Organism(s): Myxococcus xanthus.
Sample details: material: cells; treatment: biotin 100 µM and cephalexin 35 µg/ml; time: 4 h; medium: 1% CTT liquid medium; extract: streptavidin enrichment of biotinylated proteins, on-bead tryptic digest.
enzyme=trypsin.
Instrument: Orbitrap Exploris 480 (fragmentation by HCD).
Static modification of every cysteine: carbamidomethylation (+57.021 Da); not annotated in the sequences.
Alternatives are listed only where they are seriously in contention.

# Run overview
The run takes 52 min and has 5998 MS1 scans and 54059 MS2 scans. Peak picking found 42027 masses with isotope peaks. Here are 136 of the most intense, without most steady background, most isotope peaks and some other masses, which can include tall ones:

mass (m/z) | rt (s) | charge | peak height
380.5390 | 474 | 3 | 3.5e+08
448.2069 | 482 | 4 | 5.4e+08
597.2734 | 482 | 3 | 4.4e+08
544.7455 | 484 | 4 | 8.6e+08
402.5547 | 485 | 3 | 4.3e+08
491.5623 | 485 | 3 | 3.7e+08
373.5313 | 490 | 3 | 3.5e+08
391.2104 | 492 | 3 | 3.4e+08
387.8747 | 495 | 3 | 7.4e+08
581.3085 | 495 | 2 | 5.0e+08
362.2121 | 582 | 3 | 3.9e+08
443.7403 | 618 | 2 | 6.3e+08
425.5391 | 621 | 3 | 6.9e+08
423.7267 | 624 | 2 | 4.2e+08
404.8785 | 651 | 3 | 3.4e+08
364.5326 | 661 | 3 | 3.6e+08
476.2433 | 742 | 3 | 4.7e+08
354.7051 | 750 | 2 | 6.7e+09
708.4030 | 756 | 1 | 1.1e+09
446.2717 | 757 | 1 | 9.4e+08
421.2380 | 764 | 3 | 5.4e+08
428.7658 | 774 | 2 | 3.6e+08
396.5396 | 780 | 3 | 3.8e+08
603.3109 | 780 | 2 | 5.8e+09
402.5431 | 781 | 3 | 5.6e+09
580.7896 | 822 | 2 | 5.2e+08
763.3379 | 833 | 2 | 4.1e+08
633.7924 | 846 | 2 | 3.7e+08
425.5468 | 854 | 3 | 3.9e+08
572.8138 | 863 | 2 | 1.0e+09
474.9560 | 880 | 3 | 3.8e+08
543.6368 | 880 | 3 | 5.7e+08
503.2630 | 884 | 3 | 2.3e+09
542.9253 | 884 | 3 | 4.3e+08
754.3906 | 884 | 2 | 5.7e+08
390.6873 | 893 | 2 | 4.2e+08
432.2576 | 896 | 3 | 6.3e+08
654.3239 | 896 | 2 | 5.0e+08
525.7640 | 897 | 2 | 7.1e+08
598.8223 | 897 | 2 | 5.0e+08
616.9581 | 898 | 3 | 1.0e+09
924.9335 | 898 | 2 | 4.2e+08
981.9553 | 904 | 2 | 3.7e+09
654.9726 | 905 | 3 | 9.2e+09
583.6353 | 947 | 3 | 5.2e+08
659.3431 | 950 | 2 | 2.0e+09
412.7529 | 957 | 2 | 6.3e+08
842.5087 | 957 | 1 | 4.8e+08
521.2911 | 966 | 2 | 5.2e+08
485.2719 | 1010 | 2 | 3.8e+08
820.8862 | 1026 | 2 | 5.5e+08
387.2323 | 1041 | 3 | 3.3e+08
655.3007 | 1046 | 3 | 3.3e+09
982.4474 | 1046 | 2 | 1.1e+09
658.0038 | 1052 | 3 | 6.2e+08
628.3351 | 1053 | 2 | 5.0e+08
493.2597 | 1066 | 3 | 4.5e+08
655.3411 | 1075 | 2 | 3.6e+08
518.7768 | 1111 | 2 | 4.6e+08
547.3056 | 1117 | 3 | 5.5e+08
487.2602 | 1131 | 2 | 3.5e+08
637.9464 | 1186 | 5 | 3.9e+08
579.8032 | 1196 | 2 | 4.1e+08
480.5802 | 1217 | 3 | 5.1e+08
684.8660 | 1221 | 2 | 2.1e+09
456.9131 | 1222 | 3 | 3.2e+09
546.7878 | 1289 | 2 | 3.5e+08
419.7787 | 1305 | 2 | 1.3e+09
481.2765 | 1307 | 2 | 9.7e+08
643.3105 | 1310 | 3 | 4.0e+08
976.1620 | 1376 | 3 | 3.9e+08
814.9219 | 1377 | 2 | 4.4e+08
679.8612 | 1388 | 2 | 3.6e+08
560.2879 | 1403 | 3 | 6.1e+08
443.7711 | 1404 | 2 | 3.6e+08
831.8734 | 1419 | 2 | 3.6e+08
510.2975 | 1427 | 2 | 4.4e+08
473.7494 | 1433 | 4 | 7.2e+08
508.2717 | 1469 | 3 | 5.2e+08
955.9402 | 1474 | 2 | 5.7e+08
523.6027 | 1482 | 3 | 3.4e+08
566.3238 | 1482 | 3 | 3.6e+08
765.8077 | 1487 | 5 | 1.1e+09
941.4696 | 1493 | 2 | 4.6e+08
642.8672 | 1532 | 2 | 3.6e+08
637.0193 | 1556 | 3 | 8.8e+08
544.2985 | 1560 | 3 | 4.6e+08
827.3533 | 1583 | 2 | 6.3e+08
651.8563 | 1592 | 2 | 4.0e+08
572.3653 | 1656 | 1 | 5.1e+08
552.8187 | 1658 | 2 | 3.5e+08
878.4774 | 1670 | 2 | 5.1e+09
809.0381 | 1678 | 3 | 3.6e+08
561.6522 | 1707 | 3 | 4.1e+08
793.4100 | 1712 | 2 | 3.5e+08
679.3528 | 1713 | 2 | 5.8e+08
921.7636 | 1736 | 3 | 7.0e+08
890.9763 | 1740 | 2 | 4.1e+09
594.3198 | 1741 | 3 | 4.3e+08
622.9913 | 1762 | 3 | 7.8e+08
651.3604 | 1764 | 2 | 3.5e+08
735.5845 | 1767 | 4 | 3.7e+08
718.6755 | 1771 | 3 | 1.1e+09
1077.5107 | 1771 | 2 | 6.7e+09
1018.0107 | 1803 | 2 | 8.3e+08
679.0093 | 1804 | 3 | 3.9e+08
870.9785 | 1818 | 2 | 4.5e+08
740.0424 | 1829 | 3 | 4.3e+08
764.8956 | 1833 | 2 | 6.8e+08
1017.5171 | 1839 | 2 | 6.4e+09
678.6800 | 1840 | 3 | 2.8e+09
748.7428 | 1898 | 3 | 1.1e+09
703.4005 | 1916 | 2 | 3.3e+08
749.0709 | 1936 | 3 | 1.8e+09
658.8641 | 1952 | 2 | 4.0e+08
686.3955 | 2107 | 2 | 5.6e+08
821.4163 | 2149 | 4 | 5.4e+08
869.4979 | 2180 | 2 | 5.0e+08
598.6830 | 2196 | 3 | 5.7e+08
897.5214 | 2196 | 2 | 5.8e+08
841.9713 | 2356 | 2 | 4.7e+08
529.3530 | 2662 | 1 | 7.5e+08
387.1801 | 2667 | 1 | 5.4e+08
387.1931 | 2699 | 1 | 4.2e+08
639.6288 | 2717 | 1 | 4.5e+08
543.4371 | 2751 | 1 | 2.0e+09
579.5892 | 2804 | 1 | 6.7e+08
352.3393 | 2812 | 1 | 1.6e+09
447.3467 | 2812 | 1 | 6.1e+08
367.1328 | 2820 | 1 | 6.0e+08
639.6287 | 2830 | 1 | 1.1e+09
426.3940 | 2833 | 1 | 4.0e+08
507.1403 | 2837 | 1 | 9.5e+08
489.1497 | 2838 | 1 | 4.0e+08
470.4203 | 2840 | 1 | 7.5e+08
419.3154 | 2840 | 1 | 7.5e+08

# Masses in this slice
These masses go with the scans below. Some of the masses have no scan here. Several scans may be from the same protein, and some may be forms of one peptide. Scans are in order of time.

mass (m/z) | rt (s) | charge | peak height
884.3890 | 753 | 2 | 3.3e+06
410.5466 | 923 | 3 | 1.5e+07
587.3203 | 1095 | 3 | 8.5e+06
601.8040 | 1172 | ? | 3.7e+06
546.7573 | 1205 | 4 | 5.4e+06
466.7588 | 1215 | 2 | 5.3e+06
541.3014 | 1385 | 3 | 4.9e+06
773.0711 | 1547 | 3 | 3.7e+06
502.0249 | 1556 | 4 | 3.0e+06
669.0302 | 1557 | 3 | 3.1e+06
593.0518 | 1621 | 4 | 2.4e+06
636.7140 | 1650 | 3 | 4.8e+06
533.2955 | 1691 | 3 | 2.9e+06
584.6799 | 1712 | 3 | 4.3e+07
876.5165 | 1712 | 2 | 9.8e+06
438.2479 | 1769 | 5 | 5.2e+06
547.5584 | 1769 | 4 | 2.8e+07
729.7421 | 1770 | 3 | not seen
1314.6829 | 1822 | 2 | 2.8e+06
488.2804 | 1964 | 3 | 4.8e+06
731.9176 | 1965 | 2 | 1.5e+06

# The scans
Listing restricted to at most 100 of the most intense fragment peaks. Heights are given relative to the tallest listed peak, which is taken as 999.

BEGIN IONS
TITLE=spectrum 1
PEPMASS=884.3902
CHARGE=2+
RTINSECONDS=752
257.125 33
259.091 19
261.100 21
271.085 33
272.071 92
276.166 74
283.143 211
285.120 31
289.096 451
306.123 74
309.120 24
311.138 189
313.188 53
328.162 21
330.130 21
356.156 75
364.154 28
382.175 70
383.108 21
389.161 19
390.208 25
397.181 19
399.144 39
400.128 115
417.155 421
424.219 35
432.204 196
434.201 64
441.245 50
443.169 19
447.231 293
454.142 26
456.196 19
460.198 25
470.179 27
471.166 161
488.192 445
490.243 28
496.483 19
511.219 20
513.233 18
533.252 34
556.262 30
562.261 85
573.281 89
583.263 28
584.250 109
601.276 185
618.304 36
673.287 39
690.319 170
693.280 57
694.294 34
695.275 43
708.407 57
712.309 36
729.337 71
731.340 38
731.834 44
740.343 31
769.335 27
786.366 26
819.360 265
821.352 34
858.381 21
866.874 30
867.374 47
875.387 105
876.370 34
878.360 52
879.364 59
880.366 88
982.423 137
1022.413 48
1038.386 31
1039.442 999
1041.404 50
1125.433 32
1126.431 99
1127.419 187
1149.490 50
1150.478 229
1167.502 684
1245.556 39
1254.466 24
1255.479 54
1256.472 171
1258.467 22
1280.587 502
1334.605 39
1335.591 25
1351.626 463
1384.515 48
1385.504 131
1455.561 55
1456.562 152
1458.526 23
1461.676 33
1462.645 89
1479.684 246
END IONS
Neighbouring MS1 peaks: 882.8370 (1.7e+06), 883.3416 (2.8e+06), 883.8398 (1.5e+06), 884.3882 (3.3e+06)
Top candidate: CQQALQGYEQDGNTR - 0.99
From: Teichoic acid biosynthesis protein (MXAN_1404, Q1DCG2)
Peak assignments: 257.125 (int. QQ) | 261.100 (a2) | 271.085 (b2-H2O) | 272.071 (b2-NH3) | 276.166 (y2) | 289.096 (b2) | 313.188 (int. QAL) | 328.162 (int. QQA) | 389.161 (a3) | 390.208 (y3) | 399.144 (b3-H2O) | 400.128 (b3-NH3) | 417.155 (b3) | 441.245 (int. QQAL) | 447.231 (y4) | 460.198 (a4) | 470.179 (b4-H2O) | 471.166 (b4-NH3) | 488.192 (b4) | 511.219 (y9-H2O++) | 562.261 (y5) | 573.281 (a5) | 583.263 (b5-H2O) | 584.250 (y10++) | 601.276 (b5) | 673.287 (y6-NH3) | 690.319 (y6) | 712.309 (b6-NH3) | 729.337 (b6) | 731.340 (y13-H2O++) | 731.834 (y13-NH3++) | 740.343 (y13++) | 769.335 (b7-NH3) | 819.360 (y7) | 875.387 (prec-H2O++) | 982.423 (y8) | 1022.413 (y9-NH3) | 1039.442 (y9) | 1149.490 (y10-H2O) | 1150.478 (y10-NH3) | 1167.502 (y10) | 1280.587 (y11) | 1334.605 (y12-NH3) | 1351.626 (y12) | 1461.676 (y13-H2O) | 1462.645 (y13-NH3) | 1479.684 (y13)
Probably mixed in: FYAEESCGQCTPCR (2+, m/z 882.84): 311.138 (b2) | 382.175 (b3) | 432.204 (y3) | 533.252 (y4) | 693.280 (y5) | 878.360 (y7) | 1038.386 (y8) | 1254.466 (y10)

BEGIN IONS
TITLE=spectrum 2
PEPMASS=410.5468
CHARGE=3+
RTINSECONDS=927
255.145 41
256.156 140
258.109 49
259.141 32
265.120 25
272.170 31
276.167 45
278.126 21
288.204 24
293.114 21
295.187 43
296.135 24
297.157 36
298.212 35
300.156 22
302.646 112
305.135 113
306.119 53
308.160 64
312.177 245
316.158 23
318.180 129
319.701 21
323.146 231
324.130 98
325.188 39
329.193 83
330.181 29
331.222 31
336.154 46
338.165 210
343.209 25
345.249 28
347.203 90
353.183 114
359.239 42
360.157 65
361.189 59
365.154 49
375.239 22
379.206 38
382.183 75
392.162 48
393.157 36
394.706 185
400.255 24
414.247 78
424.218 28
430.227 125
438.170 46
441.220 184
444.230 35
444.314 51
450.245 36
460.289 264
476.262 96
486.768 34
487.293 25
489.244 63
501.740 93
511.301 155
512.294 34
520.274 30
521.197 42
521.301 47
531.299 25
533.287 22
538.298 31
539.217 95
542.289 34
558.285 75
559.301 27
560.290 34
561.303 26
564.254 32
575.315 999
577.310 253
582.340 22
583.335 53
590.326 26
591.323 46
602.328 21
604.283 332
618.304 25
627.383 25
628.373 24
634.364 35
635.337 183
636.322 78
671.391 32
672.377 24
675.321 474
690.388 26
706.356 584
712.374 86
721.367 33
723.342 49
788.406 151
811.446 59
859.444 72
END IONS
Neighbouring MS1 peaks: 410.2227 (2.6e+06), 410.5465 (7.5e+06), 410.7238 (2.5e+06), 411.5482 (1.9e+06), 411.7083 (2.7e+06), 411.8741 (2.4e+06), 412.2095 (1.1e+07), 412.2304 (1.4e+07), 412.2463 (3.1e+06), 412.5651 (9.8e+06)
Top candidate: EQLALAYEHR - 0.99
From: Teichoic acid biosynthesis protein (MXAN_1404, Q1DCG2)
Peak assignments: 258.109 (b2) | 298.212 (int. LAL) | 302.646 (y4++) | 312.177 (y2) | 338.165 (y5++) | 353.183 (b3-H2O) | 394.706 (y6++) | 424.218 (b4-H2O) | 430.227 (y7++) | 441.220 (y3) | 486.768 (y8++) | 542.289 (y9-NH3++) | 604.283 (y4) | 675.321 (y5) | 788.406 (y6) | 859.444 (y7)
Probably mixed in: IMDLATR (2+, m/z 410.22): 276.167 (y2) | 347.203 (y3) | 360.157 (b3) | 460.289 (y4) | 575.315 (y5) | 706.356 (y6)

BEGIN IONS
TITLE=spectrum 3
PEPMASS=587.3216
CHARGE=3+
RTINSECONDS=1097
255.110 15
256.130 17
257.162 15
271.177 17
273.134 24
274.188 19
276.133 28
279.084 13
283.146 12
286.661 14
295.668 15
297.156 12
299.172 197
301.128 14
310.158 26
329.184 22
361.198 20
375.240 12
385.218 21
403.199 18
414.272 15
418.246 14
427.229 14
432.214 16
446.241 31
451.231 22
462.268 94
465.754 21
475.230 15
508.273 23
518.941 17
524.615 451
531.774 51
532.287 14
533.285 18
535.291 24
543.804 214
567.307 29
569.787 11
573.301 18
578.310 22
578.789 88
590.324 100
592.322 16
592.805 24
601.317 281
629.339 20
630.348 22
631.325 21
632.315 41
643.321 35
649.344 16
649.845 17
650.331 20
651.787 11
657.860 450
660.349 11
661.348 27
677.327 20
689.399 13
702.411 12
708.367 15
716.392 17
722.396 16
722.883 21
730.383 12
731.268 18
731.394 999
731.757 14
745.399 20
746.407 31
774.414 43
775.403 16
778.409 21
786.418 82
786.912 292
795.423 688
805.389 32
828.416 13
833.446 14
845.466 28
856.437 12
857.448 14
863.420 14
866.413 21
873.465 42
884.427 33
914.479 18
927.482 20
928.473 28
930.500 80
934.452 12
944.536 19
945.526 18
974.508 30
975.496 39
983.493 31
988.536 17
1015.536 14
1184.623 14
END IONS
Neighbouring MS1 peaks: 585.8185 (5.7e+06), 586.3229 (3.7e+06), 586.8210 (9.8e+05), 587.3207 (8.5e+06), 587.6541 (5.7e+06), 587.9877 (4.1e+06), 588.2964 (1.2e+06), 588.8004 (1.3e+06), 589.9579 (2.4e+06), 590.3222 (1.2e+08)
Top candidate: AVQFIDRPGSVQSTVR - 0.99
From: Peptidase, M16 (Pitrilysin) family (MXAN_1624, Q1DBU7)
Peak assignments: 257.162 (y2-NH3) | 271.177 (a3) | 274.188 (y2) | 276.133 (int. QF) | 286.661 (y5-H2O++) | 295.668 (y5++) | 299.172 (b3) | 385.218 (int. IDR) | 418.246 (a4) | 446.241 (b4) | 462.268 (y4) | 465.754 (y9++) | 532.287 (int. FIDR) | 535.291 (y10-NH3++) | 543.804 (y10++) | 573.301 (y5-NH3) | 590.324 (y5) | 592.805 (y11-NH3++) | 601.317 (y11++) | 649.344 (y12-NH3++) | 649.845 (b12++) | 657.860 (y12++) | 689.399 (y6) | 722.396 (y13-H2O++) | 722.883 (y13-NH3++) | 731.394 (y13++) | 786.418 (y14-H2O++) | 786.912 (y14-NH3++) | 795.423 (y14++) | 833.446 (y8) | 930.500 (y9)

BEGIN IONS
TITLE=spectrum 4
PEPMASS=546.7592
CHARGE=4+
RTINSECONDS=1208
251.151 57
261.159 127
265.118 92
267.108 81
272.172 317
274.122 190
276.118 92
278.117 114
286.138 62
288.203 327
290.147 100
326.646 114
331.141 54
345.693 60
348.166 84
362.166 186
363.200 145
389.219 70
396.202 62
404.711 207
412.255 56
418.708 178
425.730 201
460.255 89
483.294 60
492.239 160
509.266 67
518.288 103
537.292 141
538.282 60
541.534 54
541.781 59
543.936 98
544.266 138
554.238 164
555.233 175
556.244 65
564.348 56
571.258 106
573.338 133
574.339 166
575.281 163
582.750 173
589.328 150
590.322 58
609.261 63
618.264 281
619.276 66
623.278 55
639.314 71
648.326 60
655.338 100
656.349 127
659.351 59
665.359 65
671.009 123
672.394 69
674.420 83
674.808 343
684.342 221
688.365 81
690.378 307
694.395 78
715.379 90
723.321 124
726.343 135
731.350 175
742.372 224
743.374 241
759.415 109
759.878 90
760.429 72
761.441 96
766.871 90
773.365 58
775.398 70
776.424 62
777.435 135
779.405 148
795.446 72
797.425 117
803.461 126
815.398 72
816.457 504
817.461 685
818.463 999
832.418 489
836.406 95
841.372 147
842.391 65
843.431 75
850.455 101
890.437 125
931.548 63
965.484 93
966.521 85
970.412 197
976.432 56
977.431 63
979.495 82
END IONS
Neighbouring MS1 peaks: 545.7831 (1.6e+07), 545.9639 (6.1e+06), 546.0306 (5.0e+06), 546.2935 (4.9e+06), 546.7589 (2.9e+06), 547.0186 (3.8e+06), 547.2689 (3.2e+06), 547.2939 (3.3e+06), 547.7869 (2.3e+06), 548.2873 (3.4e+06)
Top candidate: CKHEPALLAGHEDSFETSR - 0.99
From: Teichoic acid biosynthesis protein (MXAN_1404, Q1DCG2)
Peak assignments: 278.117 (b4++) | 326.646 (b5++) | 362.166 (b6++) | 363.200 (y3) | 418.708 (b7++) | 492.239 (y4) | 543.936 (y15+++) | 544.266 (y15+++ M+1) | 554.238 (y9++) | 555.233 (b4) | 582.750 (y10++) | 609.261 (y11-H2O++) | 618.264 (y11++) | 639.314 (y5) | 674.808 (y12++) | 723.321 (b6) | 726.343 (y6) | 731.350 (y13++) | 766.871 (y14++) | 773.365 (b14++) | 815.398 (y15++) | 836.406 (b7) | 841.372 (y7) | 970.412 (y8)
Probably mixed in: HLVTLETVSGDAPAPK (3+, m/z 545.63): 251.151 (b2) | 412.255 (y4) | 483.294 (y5) | 564.348 (b5) | 655.338 (y7) | 742.372 (y8)

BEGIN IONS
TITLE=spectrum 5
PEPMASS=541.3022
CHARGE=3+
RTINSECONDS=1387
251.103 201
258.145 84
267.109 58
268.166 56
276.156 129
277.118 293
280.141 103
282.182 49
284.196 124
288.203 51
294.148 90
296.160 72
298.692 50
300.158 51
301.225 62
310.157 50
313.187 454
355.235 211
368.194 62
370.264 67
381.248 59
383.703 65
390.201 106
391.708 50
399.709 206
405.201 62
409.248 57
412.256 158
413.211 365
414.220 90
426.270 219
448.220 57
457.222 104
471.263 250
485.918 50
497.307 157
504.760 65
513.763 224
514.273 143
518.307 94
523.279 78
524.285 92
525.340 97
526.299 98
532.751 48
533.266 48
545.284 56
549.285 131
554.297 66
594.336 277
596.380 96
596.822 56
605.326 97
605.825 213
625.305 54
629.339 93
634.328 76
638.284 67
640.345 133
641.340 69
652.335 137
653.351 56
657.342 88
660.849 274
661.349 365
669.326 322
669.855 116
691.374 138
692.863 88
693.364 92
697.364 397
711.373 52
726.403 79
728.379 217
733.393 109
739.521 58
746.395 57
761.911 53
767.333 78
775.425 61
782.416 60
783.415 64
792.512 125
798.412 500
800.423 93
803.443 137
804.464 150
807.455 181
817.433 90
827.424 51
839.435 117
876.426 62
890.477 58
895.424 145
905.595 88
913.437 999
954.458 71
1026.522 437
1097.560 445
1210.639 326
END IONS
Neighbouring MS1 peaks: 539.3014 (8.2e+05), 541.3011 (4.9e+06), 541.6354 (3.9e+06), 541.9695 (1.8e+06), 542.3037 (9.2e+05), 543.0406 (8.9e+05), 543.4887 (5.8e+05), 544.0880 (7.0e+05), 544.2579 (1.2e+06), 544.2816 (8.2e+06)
Top candidate: VAIQLAIDTGNIHEK - 0.99
From: Peptidase, M16 (Pitrilysin) family (MXAN_1624, Q1DBU7)
Peak assignments: 258.145 (y2-H2O) | 267.109 (int. HE) | 276.156 (y2) | 284.196 (b3) | 300.158 (int. AID) | 313.187 (int. AIQ) | 355.235 (int. IQL) | 399.709 (y7++) | 412.256 (b4) | 413.211 (y3) | 426.270 (int. AIQL) | 448.220 (y8-H2O++) | 457.222 (y8++) | 504.760 (y9-H2O++) | 513.763 (y9++) | 525.340 (b5) | 526.299 (y4) | 549.285 (y10++) | 596.380 (b6) | 596.822 (y11-H2O++) | 605.825 (y11++) | 640.345 (y5) | 660.849 (y12-H2O++) | 661.349 (y12-H2O++ M+1) | 669.855 (y12++) | 697.364 (y6) | 726.403 (y13++) | 761.911 (y14++) | 798.412 (y7) | 807.455 (b8-NH3) | 895.424 (y8-H2O) | 913.437 (y8) | 1026.522 (y9) | 1097.560 (y10) | 1210.639 (y11)

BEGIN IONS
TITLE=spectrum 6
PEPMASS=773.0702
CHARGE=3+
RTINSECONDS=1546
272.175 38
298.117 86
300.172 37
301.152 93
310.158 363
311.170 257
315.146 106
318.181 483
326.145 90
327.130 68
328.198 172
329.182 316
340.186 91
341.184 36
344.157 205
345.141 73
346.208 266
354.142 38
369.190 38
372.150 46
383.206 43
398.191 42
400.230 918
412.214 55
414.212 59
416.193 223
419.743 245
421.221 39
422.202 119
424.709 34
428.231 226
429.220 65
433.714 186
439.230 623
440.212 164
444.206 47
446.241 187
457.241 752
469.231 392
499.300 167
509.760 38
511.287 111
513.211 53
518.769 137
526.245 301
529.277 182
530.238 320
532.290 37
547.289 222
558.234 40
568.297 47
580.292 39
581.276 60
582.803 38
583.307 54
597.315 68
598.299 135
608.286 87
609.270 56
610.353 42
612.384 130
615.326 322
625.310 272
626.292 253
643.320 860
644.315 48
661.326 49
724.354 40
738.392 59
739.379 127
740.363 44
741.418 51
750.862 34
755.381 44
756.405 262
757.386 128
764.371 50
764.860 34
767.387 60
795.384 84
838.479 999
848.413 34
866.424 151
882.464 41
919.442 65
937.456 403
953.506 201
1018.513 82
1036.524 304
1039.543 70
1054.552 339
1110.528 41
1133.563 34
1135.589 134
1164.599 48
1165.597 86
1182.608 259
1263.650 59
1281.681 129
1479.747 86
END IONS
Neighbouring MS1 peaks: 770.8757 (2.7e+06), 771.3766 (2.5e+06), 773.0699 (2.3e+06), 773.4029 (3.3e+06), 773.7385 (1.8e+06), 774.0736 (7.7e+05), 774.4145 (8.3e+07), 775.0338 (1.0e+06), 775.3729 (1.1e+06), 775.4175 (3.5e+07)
Top candidate: GGGK[+226.0776]PTAAAVVQTDPELVPQR - 0.35
From: Uncharacterized protein (MXAN_0745, Q1DEB2), if the peptide is right
Peak assignments: 311.170 (int. VQT-H2O) | 327.130 (int. QTD-H2O) | 329.182 (int. VQT) | 340.186 (int. PEL) | 341.184 (int. PTAA) | 345.141 (int. QTD) | 383.206 (y3-NH3) | 398.191 (b7++) | 400.230 (y3) | 419.743 (y7++) | 424.709 (b8-H2O++) | 433.714 (b8++) | 444.206 (int. VQTD) | 469.231 (b9++) | 499.300 (y4) | 509.760 (b10-H2O++) | 511.287 (int. PTAAAV) | 518.769 (b10++) | 526.245 (b4) | 568.297 (b11++) | 582.803 (y10-H2O++) | 583.307 (y10-H2O++ M+1) | 612.384 (y5) | 740.363 (b14++) | 741.418 (y6) | 767.387 (prec-NH3+++) | 795.384 (b7) | 838.479 (y7) | 848.413 (b8-H2O) | 866.424 (b8) | 919.442 (b9-H2O) | 937.456 (b9) | 953.506 (y8) | 1018.513 (b10-H2O) | 1036.524 (b10) | 1054.552 (y9) | 1135.589 (b11) | 1164.599 (y10-H2O) | 1165.597 (y10-NH3) | 1182.608 (y10) | 1263.650 (b12) | 1281.681 (y11)

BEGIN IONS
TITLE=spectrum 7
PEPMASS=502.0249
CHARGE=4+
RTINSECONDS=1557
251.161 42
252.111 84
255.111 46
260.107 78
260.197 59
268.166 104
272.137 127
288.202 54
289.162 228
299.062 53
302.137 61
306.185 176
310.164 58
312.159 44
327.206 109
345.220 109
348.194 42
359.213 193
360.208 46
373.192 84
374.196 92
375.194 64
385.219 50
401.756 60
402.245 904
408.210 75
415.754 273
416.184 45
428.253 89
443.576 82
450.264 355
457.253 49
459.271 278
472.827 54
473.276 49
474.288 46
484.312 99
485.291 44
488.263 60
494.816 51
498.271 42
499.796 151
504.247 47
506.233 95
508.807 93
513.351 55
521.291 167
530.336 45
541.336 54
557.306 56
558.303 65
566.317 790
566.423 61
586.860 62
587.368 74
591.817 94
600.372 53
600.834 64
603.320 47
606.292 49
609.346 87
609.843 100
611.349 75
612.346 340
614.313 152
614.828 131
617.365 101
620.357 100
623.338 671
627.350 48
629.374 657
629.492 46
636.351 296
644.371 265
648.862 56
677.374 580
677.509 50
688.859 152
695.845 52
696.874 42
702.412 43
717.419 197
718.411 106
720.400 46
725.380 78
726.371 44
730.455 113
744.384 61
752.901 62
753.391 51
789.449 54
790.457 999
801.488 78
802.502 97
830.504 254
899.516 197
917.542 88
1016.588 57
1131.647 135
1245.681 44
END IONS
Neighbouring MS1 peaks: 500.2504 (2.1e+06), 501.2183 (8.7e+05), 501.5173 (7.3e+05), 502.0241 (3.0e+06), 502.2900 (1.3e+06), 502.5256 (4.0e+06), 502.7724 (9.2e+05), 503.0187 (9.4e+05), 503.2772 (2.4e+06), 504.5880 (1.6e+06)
Top candidate: NHRLPVISVDNMQVINR - 0.99
From: Teichoic acid biosynthesis protein (MXAN_1404, Q1DCG2)
Peak assignments: 251.161 (y4++) | 252.111 (b2) | 260.107 (int. MQ) | 272.137 (y2-NH3) | 289.162 (y2) | 302.137 (int. SVD) | 327.206 (int. VIN) | 359.213 (b6++) | 385.219 (y3-NH3) | 402.245 (y3) | 408.210 (b3) | 415.754 (b7++) | 450.264 (b8-H2O++) | 459.271 (b8++) | 499.796 (b9-H2O++) | 508.807 (b9++) | 521.291 (b4) | 557.306 (b10-H2O++) | 566.317 (b10++) | 612.346 (y5-NH3) | 614.828 (b11-NH3++) | 623.338 (b11++) | 629.374 (y5) | 688.859 (b12++) | 717.419 (b6) | 744.384 (b13-NH3++) | 752.901 (b13++) | 802.502 (a7) | 830.504 (b7) | 899.516 (b8-H2O) | 917.542 (b8) | 1016.588 (b9) | 1131.647 (b10) | 1245.681 (b11)

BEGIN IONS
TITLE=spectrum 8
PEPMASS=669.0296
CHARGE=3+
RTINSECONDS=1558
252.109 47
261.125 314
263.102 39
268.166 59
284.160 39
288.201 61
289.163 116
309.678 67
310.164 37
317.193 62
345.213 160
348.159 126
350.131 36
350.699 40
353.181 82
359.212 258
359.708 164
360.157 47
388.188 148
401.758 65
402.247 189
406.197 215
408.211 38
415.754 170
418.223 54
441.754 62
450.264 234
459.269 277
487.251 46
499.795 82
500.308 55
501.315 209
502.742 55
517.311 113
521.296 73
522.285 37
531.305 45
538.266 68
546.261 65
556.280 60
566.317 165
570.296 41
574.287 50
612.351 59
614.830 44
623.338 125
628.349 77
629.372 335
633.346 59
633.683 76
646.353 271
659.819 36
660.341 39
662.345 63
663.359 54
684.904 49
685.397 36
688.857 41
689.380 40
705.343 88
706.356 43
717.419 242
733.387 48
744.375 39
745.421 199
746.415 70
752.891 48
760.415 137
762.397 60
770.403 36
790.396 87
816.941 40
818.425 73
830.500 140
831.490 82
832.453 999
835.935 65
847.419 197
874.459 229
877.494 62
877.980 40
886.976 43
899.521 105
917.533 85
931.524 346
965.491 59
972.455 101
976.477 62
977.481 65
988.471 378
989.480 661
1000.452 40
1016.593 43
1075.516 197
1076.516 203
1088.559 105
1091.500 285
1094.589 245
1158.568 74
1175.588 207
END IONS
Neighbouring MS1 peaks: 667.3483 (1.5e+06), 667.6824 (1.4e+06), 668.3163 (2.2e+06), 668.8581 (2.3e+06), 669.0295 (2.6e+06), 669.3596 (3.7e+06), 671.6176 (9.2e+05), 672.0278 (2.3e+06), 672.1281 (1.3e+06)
Same neutral mass as scan 7, in a different charge state and at about the same time. Shared peaks include that scan's b9, b10++, b11++, b12++, b13++, y2, y3 and y5.
Top candidate: NHRLPVISVDNMQVINR - 0.99
From: Teichoic acid biosynthesis protein (MXAN_1404, Q1DCG2)
Peak assignments: 252.109 (b2) | 289.163 (y2) | 309.678 (b5++) | 350.699 (b6-NH3++) | 359.212 (b6++) | 402.247 (y3) | 408.211 (b3) | 415.754 (b7++) | 450.264 (b8-H2O++) | 459.269 (b8++) | 499.795 (b9-H2O++) | 501.315 (y4) | 521.296 (b4) | 566.317 (b10++) | 612.351 (y5-NH3) | 614.830 (b11-NH3++) | 623.338 (b11++) | 629.372 (y5) | 663.359 (prec-NH3+++) | 688.857 (b12++) | 717.419 (b6) | 744.375 (b13-NH3++) | 752.891 (b13++) | 760.415 (y6) | 830.500 (b7) | 874.459 (y7) | 877.494 (y15++) | 899.521 (b8-H2O) | 917.533 (b8) | 972.455 (y8-NH3) | 989.480 (y8) | 1016.593 (b9) | 1088.559 (y9) | 1158.568 (y10-NH3) | 1175.588 (y10)
Probably mixed in: ELYVSVESLAAR (2+, m/z 668.86): 317.193 (y3) | 406.197 (b3) | 517.311 (y5) | 646.353 (y6) | 745.421 (y7) | 832.453 (y8) | 931.524 (y9) | 1094.589 (y10)

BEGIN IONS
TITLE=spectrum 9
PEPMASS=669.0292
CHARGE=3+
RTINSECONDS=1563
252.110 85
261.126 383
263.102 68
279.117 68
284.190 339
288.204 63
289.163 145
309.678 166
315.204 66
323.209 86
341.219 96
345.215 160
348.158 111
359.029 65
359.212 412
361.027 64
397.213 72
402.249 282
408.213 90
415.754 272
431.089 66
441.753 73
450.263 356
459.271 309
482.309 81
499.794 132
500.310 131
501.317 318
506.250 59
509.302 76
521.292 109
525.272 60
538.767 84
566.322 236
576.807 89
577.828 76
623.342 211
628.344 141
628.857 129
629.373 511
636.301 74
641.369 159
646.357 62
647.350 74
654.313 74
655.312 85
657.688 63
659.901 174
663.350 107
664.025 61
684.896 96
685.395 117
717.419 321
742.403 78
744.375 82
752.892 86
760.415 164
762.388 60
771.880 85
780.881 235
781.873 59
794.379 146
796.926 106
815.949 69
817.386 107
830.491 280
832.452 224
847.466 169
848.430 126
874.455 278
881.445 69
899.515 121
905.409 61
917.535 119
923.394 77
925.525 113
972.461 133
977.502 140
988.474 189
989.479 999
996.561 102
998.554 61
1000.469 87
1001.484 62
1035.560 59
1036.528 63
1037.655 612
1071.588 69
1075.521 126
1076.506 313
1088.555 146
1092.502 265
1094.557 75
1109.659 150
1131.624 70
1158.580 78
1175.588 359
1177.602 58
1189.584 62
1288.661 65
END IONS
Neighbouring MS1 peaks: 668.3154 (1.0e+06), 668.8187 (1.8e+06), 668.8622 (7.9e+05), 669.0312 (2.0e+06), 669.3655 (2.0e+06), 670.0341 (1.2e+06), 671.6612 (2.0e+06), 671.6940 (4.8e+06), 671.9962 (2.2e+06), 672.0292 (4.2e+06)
The same precursor as scan 8 and at about the same time. Shared peaks include scan 8's y3, y4, y5, y6, y7, y8, y9 and y10.
Top candidate: NHRLPVISVDNMQVINR - 0.99
From: Teichoic acid biosynthesis protein (MXAN_1404, Q1DCG2)
Peak assignments: 252.110 (b2) | 289.163 (y2) | 309.678 (b5++) | 341.219 (int. QVI) | 359.212 (b6++) | 402.249 (y3) | 408.213 (b3) | 415.754 (b7++) | 450.263 (b8-H2O++) | 459.271 (b8++) | 499.794 (b9-H2O++) | 501.317 (y4) | 521.292 (b4) | 566.322 (b10++) | 623.342 (b11++) | 629.373 (y5) | 663.350 (prec-NH3+++) | 717.419 (b6) | 744.375 (b13-NH3++) | 752.892 (b13++) | 760.415 (y6) | 830.491 (b7) | 874.455 (y7) | 899.515 (b8-H2O) | 917.535 (b8) | 972.461 (y8-NH3) | 989.479 (y8) | 1088.555 (y9) | 1131.624 (b10) | 1175.588 (y10) | 1288.661 (y11)

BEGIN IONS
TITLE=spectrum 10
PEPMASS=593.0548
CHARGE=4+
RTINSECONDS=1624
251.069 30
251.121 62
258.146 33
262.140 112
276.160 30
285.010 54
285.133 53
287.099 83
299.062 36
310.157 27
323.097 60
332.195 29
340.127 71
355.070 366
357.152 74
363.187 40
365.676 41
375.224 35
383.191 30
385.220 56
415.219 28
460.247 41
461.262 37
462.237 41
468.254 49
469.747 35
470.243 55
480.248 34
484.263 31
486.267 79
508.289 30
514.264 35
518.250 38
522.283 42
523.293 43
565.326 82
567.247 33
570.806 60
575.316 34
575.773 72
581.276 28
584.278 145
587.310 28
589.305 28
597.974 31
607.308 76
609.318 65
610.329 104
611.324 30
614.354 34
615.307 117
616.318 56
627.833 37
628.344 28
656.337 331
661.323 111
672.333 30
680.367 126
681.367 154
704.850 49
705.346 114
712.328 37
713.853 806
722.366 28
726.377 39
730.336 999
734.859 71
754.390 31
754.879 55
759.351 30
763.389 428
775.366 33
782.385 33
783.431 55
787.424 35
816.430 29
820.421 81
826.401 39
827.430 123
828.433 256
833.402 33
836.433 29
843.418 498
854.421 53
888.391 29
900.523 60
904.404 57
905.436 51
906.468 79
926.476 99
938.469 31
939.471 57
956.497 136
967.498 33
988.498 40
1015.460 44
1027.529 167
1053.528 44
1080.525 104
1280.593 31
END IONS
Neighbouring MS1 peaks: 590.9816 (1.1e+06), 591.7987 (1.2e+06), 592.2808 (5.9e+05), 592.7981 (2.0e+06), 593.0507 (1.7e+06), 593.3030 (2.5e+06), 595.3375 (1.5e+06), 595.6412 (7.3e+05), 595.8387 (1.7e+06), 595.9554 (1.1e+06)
Top candidate: RDITEDLVDGNLTYRPFSEK at M+1 - 0.90
From: Teichoic acid biosynthesis protein (MXAN_1404, Q1DCG2)
Peak assignments: 258.146 (y2-H2O) | 276.160 (y2) | 287.099 (int. DGN) | 363.187 (y3) | 365.676 (b6++) | 385.220 (b3) | 468.254 (b4-H2O) | 486.267 (b4) | 514.264 (y8++) | 570.806 (y9++) | 589.305 (y5-H2O) | 607.308 (y5) | 615.307 (b5) | 627.833 (y10++) | 656.337 (y11++) | 704.850 (y12-H2O++) | 705.346 (y12-NH3++) | 712.328 (b6-H2O) | 713.853 (y12++) | 730.336 (b6) | 754.390 (y13-H2O++) | 754.879 (y13-NH3++) | 763.389 (y13++) | 826.401 (b7-NH3) | 843.418 (b7) | 926.476 (y7) | 1027.529 (y8)

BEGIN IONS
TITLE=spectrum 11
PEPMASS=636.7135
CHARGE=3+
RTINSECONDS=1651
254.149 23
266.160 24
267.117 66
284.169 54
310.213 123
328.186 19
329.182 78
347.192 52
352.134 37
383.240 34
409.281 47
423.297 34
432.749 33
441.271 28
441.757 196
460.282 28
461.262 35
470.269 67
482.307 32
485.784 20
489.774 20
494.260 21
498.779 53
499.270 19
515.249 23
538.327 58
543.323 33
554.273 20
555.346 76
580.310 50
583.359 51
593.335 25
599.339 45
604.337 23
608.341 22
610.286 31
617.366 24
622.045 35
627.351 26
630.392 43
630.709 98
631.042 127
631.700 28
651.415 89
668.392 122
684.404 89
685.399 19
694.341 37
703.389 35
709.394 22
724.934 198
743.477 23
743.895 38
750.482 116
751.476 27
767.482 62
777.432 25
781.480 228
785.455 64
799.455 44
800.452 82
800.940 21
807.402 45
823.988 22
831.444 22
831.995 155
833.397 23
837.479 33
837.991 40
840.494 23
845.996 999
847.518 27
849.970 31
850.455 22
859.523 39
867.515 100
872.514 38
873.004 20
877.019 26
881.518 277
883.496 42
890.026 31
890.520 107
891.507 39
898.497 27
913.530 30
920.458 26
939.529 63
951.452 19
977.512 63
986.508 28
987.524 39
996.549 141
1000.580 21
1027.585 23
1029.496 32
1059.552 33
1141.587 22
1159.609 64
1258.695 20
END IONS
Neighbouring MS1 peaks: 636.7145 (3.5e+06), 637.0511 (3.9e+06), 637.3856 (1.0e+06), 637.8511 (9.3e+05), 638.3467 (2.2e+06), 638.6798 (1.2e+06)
Top candidate: RTTLAPSILRPEILEAK - 0.99
From: Teichoic acid biosynthesis protein (MXAN_1404, Q1DCG2)
Peak assignments: 329.182 (y3-H2O) | 347.192 (y3) | 460.282 (y4) | 543.323 (b5) | 555.346 (b10++) | 630.709 (prec-H2O+++) | 631.042 (prec-NH3+++) | 668.392 (b12++) | 684.404 (y6-H2O) | 709.394 (b7-H2O) | 724.934 (b13++) | 781.480 (b14++) | 799.455 (y7) | 837.479 (b15-NH3++) | 840.494 (b8) | 845.996 (b15++) | 867.515 (y16-H2O++) | 872.514 (b16-H2O++) | 873.004 (b16-NH3++) | 881.518 (b16++)

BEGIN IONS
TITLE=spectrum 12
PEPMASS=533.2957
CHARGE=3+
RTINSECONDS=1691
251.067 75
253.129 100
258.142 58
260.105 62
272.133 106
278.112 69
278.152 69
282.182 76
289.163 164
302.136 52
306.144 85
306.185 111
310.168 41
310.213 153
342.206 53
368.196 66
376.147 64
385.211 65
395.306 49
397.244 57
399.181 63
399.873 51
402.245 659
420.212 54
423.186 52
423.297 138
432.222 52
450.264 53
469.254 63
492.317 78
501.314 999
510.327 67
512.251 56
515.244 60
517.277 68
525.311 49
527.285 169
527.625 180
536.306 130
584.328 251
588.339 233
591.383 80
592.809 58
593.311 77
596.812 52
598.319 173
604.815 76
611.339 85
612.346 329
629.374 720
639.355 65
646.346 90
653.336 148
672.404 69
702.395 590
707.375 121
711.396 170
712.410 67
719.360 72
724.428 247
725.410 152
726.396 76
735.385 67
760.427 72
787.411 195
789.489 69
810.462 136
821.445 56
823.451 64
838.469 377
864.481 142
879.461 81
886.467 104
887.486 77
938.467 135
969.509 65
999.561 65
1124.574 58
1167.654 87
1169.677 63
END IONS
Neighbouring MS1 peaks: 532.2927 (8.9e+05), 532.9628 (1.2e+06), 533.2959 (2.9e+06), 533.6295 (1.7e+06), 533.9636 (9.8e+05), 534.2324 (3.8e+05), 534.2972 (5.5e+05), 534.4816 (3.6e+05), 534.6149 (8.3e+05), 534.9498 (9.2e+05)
Relative to scan 9, this peptide measures about 407.20 Da lighter. Shared peaks include scan 9's y2, y3, y4 and y5. Moved by the same mass: scan 9's b6 to 310.213 (b3 here), b7 to 423.297 (b4 here), b8 to 510.327 (b5 here), b10 to 724.428 (b7 here).
Top candidate: LPVISVDNMQVINR - 0.98
From: Teichoic acid biosynthesis protein (MXAN_1404, Q1DCG2)
Peak assignments: 260.105 (int. MQ) | 272.133 (y2-NH3) | 289.163 (y2) | 302.136 (int. SVD) | 310.213 (b3) | 397.244 (int. PVIS) | 402.245 (y3) | 423.297 (b4) | 492.317 (b5-H2O) | 501.314 (y4) | 510.327 (b5) | 527.625 (prec-NH3+++) | 591.383 (b6-H2O) | 611.339 (int. PVISVD) | 612.346 (y5-NH3) | 629.374 (y5) | 724.428 (b7) | 821.445 (b8-NH3) | 838.469 (b8) | 969.509 (b9)

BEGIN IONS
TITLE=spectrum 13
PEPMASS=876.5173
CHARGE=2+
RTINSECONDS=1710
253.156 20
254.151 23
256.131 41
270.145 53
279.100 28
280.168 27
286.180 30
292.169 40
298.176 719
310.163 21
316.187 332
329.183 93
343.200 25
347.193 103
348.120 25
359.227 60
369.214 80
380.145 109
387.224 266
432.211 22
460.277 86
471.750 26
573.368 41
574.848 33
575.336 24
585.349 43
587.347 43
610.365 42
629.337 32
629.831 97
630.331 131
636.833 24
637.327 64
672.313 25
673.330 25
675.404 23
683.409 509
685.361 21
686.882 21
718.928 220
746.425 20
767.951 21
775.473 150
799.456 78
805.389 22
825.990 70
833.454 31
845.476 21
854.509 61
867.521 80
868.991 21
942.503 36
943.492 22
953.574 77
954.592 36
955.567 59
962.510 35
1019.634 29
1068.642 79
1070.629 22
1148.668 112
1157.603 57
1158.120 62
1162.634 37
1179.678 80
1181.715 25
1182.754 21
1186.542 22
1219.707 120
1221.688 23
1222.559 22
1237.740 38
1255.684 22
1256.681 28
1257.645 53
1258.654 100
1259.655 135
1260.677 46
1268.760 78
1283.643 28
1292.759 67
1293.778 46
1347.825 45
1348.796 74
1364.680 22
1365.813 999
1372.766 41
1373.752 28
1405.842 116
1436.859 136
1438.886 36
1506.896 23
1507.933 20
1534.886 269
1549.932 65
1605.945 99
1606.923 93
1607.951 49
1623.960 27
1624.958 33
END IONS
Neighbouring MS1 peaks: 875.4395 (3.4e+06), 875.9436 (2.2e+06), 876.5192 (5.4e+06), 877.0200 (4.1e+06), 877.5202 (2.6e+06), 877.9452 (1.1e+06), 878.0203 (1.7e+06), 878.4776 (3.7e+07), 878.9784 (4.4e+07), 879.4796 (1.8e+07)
Against scan 11, the neutral mass is about 156.10 Da lighter. Shared peaks include that scan's y3, y4 and y7. Shifted by that mass, divided by the ion's charge: that scan's b5 to 387.224 (b4 here), b15++ to 767.951 (b14++ here).
Top candidate: TTLAPSILRPEILEAK - 0.99
From: Teichoic acid biosynthesis protein (MXAN_1404, Q1DCG2)
Peak assignments: 256.131 (int. APS) | 298.176 (b3-H2O) | 316.187 (b3) | 329.183 (y3-H2O) | 347.193 (y3) | 359.227 (a4) | 369.214 (b4-H2O) | 387.224 (b4) | 460.277 (y4) | 683.409 (y12++) | 718.928 (y13++) | 767.951 (b14++) | 775.473 (y14++) | 799.456 (y7) | 825.990 (y15++) | 867.521 (prec-H2O++) | 953.574 (b9) | 955.567 (y8) | 1068.642 (y9) | 1179.678 (b11) | 1268.760 (y11) | 1292.759 (b12) | 1348.796 (y12-NH3) | 1365.813 (y12) | 1405.842 (b13) | 1436.859 (y13) | 1506.896 (a14) | 1534.886 (b14) | 1549.932 (y14)

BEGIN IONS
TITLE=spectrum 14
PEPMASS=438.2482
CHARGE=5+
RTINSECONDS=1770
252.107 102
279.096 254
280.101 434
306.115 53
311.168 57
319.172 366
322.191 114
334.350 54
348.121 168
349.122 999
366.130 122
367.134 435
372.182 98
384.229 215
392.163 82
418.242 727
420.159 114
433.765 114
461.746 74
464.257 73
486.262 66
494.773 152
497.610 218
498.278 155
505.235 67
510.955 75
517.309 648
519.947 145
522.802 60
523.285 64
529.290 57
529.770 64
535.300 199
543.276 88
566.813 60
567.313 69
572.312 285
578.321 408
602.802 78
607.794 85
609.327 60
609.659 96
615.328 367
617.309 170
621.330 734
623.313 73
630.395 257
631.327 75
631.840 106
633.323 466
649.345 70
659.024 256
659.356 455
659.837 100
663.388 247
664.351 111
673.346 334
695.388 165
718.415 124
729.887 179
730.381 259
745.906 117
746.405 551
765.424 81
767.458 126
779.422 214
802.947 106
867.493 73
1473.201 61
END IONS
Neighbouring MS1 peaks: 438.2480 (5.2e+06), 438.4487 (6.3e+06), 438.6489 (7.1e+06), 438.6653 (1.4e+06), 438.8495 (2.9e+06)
Top candidate: VLLEELTKEHEVHIVVSGR - 0.99
From: Teichoic acid biosynthesis protein (MXAN_1404, Q1DCG2)
Peak assignments: 319.172 (y3) | 384.229 (y7++) | 418.242 (y4) | 433.765 (y8++) | 497.610 (y13+++) | 498.278 (y9++) | 517.309 (y5) | 519.947 (b13+++) | 535.300 (y14+++) | 566.813 (y10++) | 567.313 (y10++ M+1) | 578.321 (y15+++) | 621.330 (y16+++) | 630.395 (y6) | 631.327 (y11++) | 659.024 (y17+++) | 659.356 (y17+++ M+1) | 695.388 (y12++) | 745.906 (y13++) | 767.458 (y7) | 779.422 (b13++)

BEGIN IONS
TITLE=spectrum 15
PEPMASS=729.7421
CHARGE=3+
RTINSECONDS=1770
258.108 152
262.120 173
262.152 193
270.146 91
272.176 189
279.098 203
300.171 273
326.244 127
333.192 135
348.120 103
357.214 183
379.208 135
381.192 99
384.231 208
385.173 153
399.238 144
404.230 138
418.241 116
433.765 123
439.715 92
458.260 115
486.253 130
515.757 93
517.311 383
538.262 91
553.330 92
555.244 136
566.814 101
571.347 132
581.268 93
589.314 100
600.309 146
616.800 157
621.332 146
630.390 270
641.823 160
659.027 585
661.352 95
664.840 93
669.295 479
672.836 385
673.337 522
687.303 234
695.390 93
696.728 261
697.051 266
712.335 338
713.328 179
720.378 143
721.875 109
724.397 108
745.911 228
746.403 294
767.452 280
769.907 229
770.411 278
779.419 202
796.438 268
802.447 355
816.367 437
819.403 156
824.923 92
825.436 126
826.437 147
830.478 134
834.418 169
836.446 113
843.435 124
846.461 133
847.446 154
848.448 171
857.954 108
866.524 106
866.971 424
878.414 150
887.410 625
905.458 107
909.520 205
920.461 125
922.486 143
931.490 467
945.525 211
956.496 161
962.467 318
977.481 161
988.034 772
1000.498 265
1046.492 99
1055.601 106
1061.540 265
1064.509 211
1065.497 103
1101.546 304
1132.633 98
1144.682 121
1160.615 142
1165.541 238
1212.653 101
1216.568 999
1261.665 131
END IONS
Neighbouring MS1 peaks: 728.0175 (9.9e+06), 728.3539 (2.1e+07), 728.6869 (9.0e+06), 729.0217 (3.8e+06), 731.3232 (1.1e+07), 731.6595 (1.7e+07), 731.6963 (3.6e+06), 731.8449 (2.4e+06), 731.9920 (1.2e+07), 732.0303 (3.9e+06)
The same neutral mass as scan 14, at another charge and at about the same time. Shared peaks include scan 14's y7, y7++, y8++, y10++, y12++, y13++, y16+++ and y17+++.
Top candidate: VLLEELTKEHEVHIVVSGR - 0.99
From: Teichoic acid biosynthesis protein (MXAN_1404, Q1DCG2)
Peak assignments: 326.244 (b3) | 384.231 (y7++) | 418.241 (y4) | 433.765 (y8++) | 517.311 (y5) | 566.814 (y10++) | 621.332 (y16+++) | 630.390 (y6) | 659.027 (y17+++) | 661.352 (b11++) | 695.390 (y12++) | 745.911 (y13++) | 767.452 (y7) | 770.411 (b13-H2O++) | 779.419 (b13++) | 802.447 (y14++) | 857.954 (y15-H2O++) | 866.524 (y8) | 866.971 (y15++) | 909.520 (b8-NH3) | 922.486 (y16-H2O++) | 931.490 (y16++) | 988.034 (y17++) | 1055.601 (b9) | 1132.633 (y10) | 1261.665 (y11)
Probably mixed in: IKDTLAFMFESR (2+, m/z 729.38): 262.152 (y2) | 357.214 (b3) | 458.260 (b4) | 538.262 (y4) | 571.347 (b5) | 816.367 (y6) | 887.410 (y7) | 1000.498 (y8) | 1101.546 (y9) | 1216.568 (y10)

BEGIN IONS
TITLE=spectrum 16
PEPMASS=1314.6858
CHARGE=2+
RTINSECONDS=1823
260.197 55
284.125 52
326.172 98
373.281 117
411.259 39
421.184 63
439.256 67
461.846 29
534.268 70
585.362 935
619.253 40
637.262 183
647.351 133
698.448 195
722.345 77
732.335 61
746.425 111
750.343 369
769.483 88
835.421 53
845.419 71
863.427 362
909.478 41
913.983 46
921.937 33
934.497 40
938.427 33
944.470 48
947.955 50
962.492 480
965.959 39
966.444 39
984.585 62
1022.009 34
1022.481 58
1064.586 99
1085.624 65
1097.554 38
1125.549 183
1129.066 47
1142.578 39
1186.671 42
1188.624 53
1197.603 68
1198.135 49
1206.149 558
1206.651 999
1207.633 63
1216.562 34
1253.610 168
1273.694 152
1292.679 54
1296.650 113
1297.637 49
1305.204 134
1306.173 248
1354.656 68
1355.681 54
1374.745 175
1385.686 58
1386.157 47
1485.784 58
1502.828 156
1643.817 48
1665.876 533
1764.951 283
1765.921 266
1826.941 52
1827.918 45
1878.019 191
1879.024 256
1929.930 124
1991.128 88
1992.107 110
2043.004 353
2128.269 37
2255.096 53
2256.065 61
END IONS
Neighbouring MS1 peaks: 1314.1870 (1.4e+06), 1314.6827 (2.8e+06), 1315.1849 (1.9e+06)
Top candidate: SEPGEHLLVYQTSTTNTALPDILK at M+1 - 0.99
From: Teichoic acid biosynthesis protein (MXAN_1404, Q1DCG2)
Peak assignments: 260.197 (y2) | 284.125 (int. EPG) | 326.172 (int. LPD) | 373.281 (y3) | 421.184 (int. PGEH) | 439.256 (int. LPDI) | 534.268 (int. PGEHL) | 585.362 (y5) | 619.253 (b6-H2O) | 637.262 (b6) | 647.351 (int. PGEHLL) | 698.448 (y6) | 722.345 (a7) | 732.335 (b7-H2O) | 750.343 (b7) | 769.483 (y7) | 845.419 (b8-H2O) | 863.427 (b8) | 934.497 (a9) | 944.470 (b9-H2O) | 962.492 (b9) | 984.585 (y9) | 1022.009 (b19++) | 1064.586 (y19++) | 1085.624 (y10) | 1125.549 (b10) | 1186.671 (y11) | 1206.149 (y22++) | 1206.651 (y22++ M+1) | 1253.610 (b11) | 1273.694 (y12) | 1354.656 (b12) | 1374.745 (y13) | 1485.784 (y14-NH3) | 1502.828 (y14) | 1643.817 (b15) | 1665.876 (y15) | 1764.951 (y16) | 1878.019 (y17) | 1879.024 (y17 M+1) | 1929.930 (b18) | 1991.128 (y18) | 2043.004 (b19) | 2255.096 (b21)

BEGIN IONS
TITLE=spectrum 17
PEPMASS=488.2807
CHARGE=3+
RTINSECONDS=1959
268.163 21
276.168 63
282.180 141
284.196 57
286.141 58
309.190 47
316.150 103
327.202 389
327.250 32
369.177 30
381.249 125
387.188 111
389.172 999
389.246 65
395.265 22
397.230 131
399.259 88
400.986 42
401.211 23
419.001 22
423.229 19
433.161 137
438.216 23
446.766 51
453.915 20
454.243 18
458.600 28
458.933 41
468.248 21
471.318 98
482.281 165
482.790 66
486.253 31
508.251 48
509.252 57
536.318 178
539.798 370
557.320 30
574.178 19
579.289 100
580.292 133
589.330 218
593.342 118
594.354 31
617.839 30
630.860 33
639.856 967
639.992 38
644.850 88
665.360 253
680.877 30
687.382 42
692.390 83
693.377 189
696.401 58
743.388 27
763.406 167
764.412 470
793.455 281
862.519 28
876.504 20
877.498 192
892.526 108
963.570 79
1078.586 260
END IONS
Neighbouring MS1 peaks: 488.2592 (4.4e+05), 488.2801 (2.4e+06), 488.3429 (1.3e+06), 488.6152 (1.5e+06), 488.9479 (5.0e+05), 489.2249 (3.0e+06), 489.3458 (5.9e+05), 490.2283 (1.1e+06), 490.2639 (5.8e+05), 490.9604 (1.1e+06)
Top candidate: ALTVDAVKEFLTR - 0.99
From: Teichoic acid biosynthesis protein (MXAN_1404, Q1DCG2)
Peak assignments: 268.163 (b3-H2O) | 276.168 (y2) | 286.141 (int. VDA) | 316.150 (int. TVD) | 387.188 (int. TVDA) | 389.246 (y3) | 397.230 (y6++) | 446.766 (y7++) | 482.281 (y8++) | 536.318 (y4) | 539.798 (y9++) | 589.330 (y10++) | 630.860 (y11-H2O++) | 639.856 (y11++) | 644.850 (b12++) | 665.360 (y5) | 687.382 (y12-H2O++) | 696.401 (y12++) | 793.455 (y6) | 892.526 (y7) | 963.570 (y8) | 1078.586 (y9)

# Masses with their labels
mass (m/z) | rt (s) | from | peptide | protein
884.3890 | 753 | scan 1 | CQQALQGYEQDGNTR | Teichoic acid biosynthesis protein (Q1DCG2)
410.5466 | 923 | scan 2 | EQLALAYEHR | Teichoic acid biosynthesis protein (Q1DCG2)
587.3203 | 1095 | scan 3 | AVQFIDRPGSVQSTVR | Peptidase, M16 (Pitrilysin) family (Q1DBU7)
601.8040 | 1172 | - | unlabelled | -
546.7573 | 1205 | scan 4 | CKHEPALLAGHEDSFETSR | Teichoic acid biosynthesis protein (Q1DCG2)
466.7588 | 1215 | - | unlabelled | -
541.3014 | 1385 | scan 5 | VAIQLAIDTGNIHEK | Peptidase, M16 (Pitrilysin) family (Q1DBU7)
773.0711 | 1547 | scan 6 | GGGK[+226.0776]PTAAAVVQTDPELVPQR (only a guess) | Uncharacterized protein (Q1DEB2), if the peptide is right
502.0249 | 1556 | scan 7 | NHRLPVISVDNMQVINR | Teichoic acid biosynthesis protein (Q1DCG2)
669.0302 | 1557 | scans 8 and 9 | NHRLPVISVDNMQVINR | Teichoic acid biosynthesis protein (Q1DCG2)
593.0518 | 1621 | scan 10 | RDITEDLVDGNLTYRPFSEK at M+1 | Teichoic acid biosynthesis protein (Q1DCG2)
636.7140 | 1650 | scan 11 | RTTLAPSILRPEILEAK | Teichoic acid biosynthesis protein (Q1DCG2)
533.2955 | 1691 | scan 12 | LPVISVDNMQVINR | Teichoic acid biosynthesis protein (Q1DCG2)
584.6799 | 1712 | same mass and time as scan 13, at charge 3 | TTLAPSILRPEILEAK | Teichoic acid biosynthesis protein (Q1DCG2)
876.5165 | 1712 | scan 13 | TTLAPSILRPEILEAK | Teichoic acid biosynthesis protein (Q1DCG2)
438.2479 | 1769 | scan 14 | VLLEELTKEHEVHIVVSGR | Teichoic acid biosynthesis protein (Q1DCG2)
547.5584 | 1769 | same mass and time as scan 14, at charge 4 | VLLEELTKEHEVHIVVSGR | Teichoic acid biosynthesis protein (Q1DCG2)
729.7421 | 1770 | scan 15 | VLLEELTKEHEVHIVVSGR | Teichoic acid biosynthesis protein (Q1DCG2)
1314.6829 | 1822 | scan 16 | SEPGEHLLVYQTSTTNTALPDILK at M+1 | Teichoic acid biosynthesis protein (Q1DCG2)
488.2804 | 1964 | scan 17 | ALTVDAVKEFLTR | Teichoic acid biosynthesis protein (Q1DCG2)
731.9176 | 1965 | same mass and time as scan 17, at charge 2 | ALTVDAVKEFLTR | Teichoic acid biosynthesis protein (Q1DCG2)

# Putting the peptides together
- Scans 1, 2, 4, 7, 8, 9, 10, 11, 12, 13, 14, 15, 16 and 17: 11 peptides of Teichoic acid biosynthesis protein (MXAN_1404, Q1DCG2). These scans cover residues 20-38, 115-150, 177-217, 230-249, 309-321, 325-339 and 346-355 of its 365 residues.
- Scans 3 and 5: 2 peptides of Peptidase, M16 (Pitrilysin) family (MXAN_1624, Q1DBU7). These scans cover residues 75-89 and 276-291 of its 473 residues.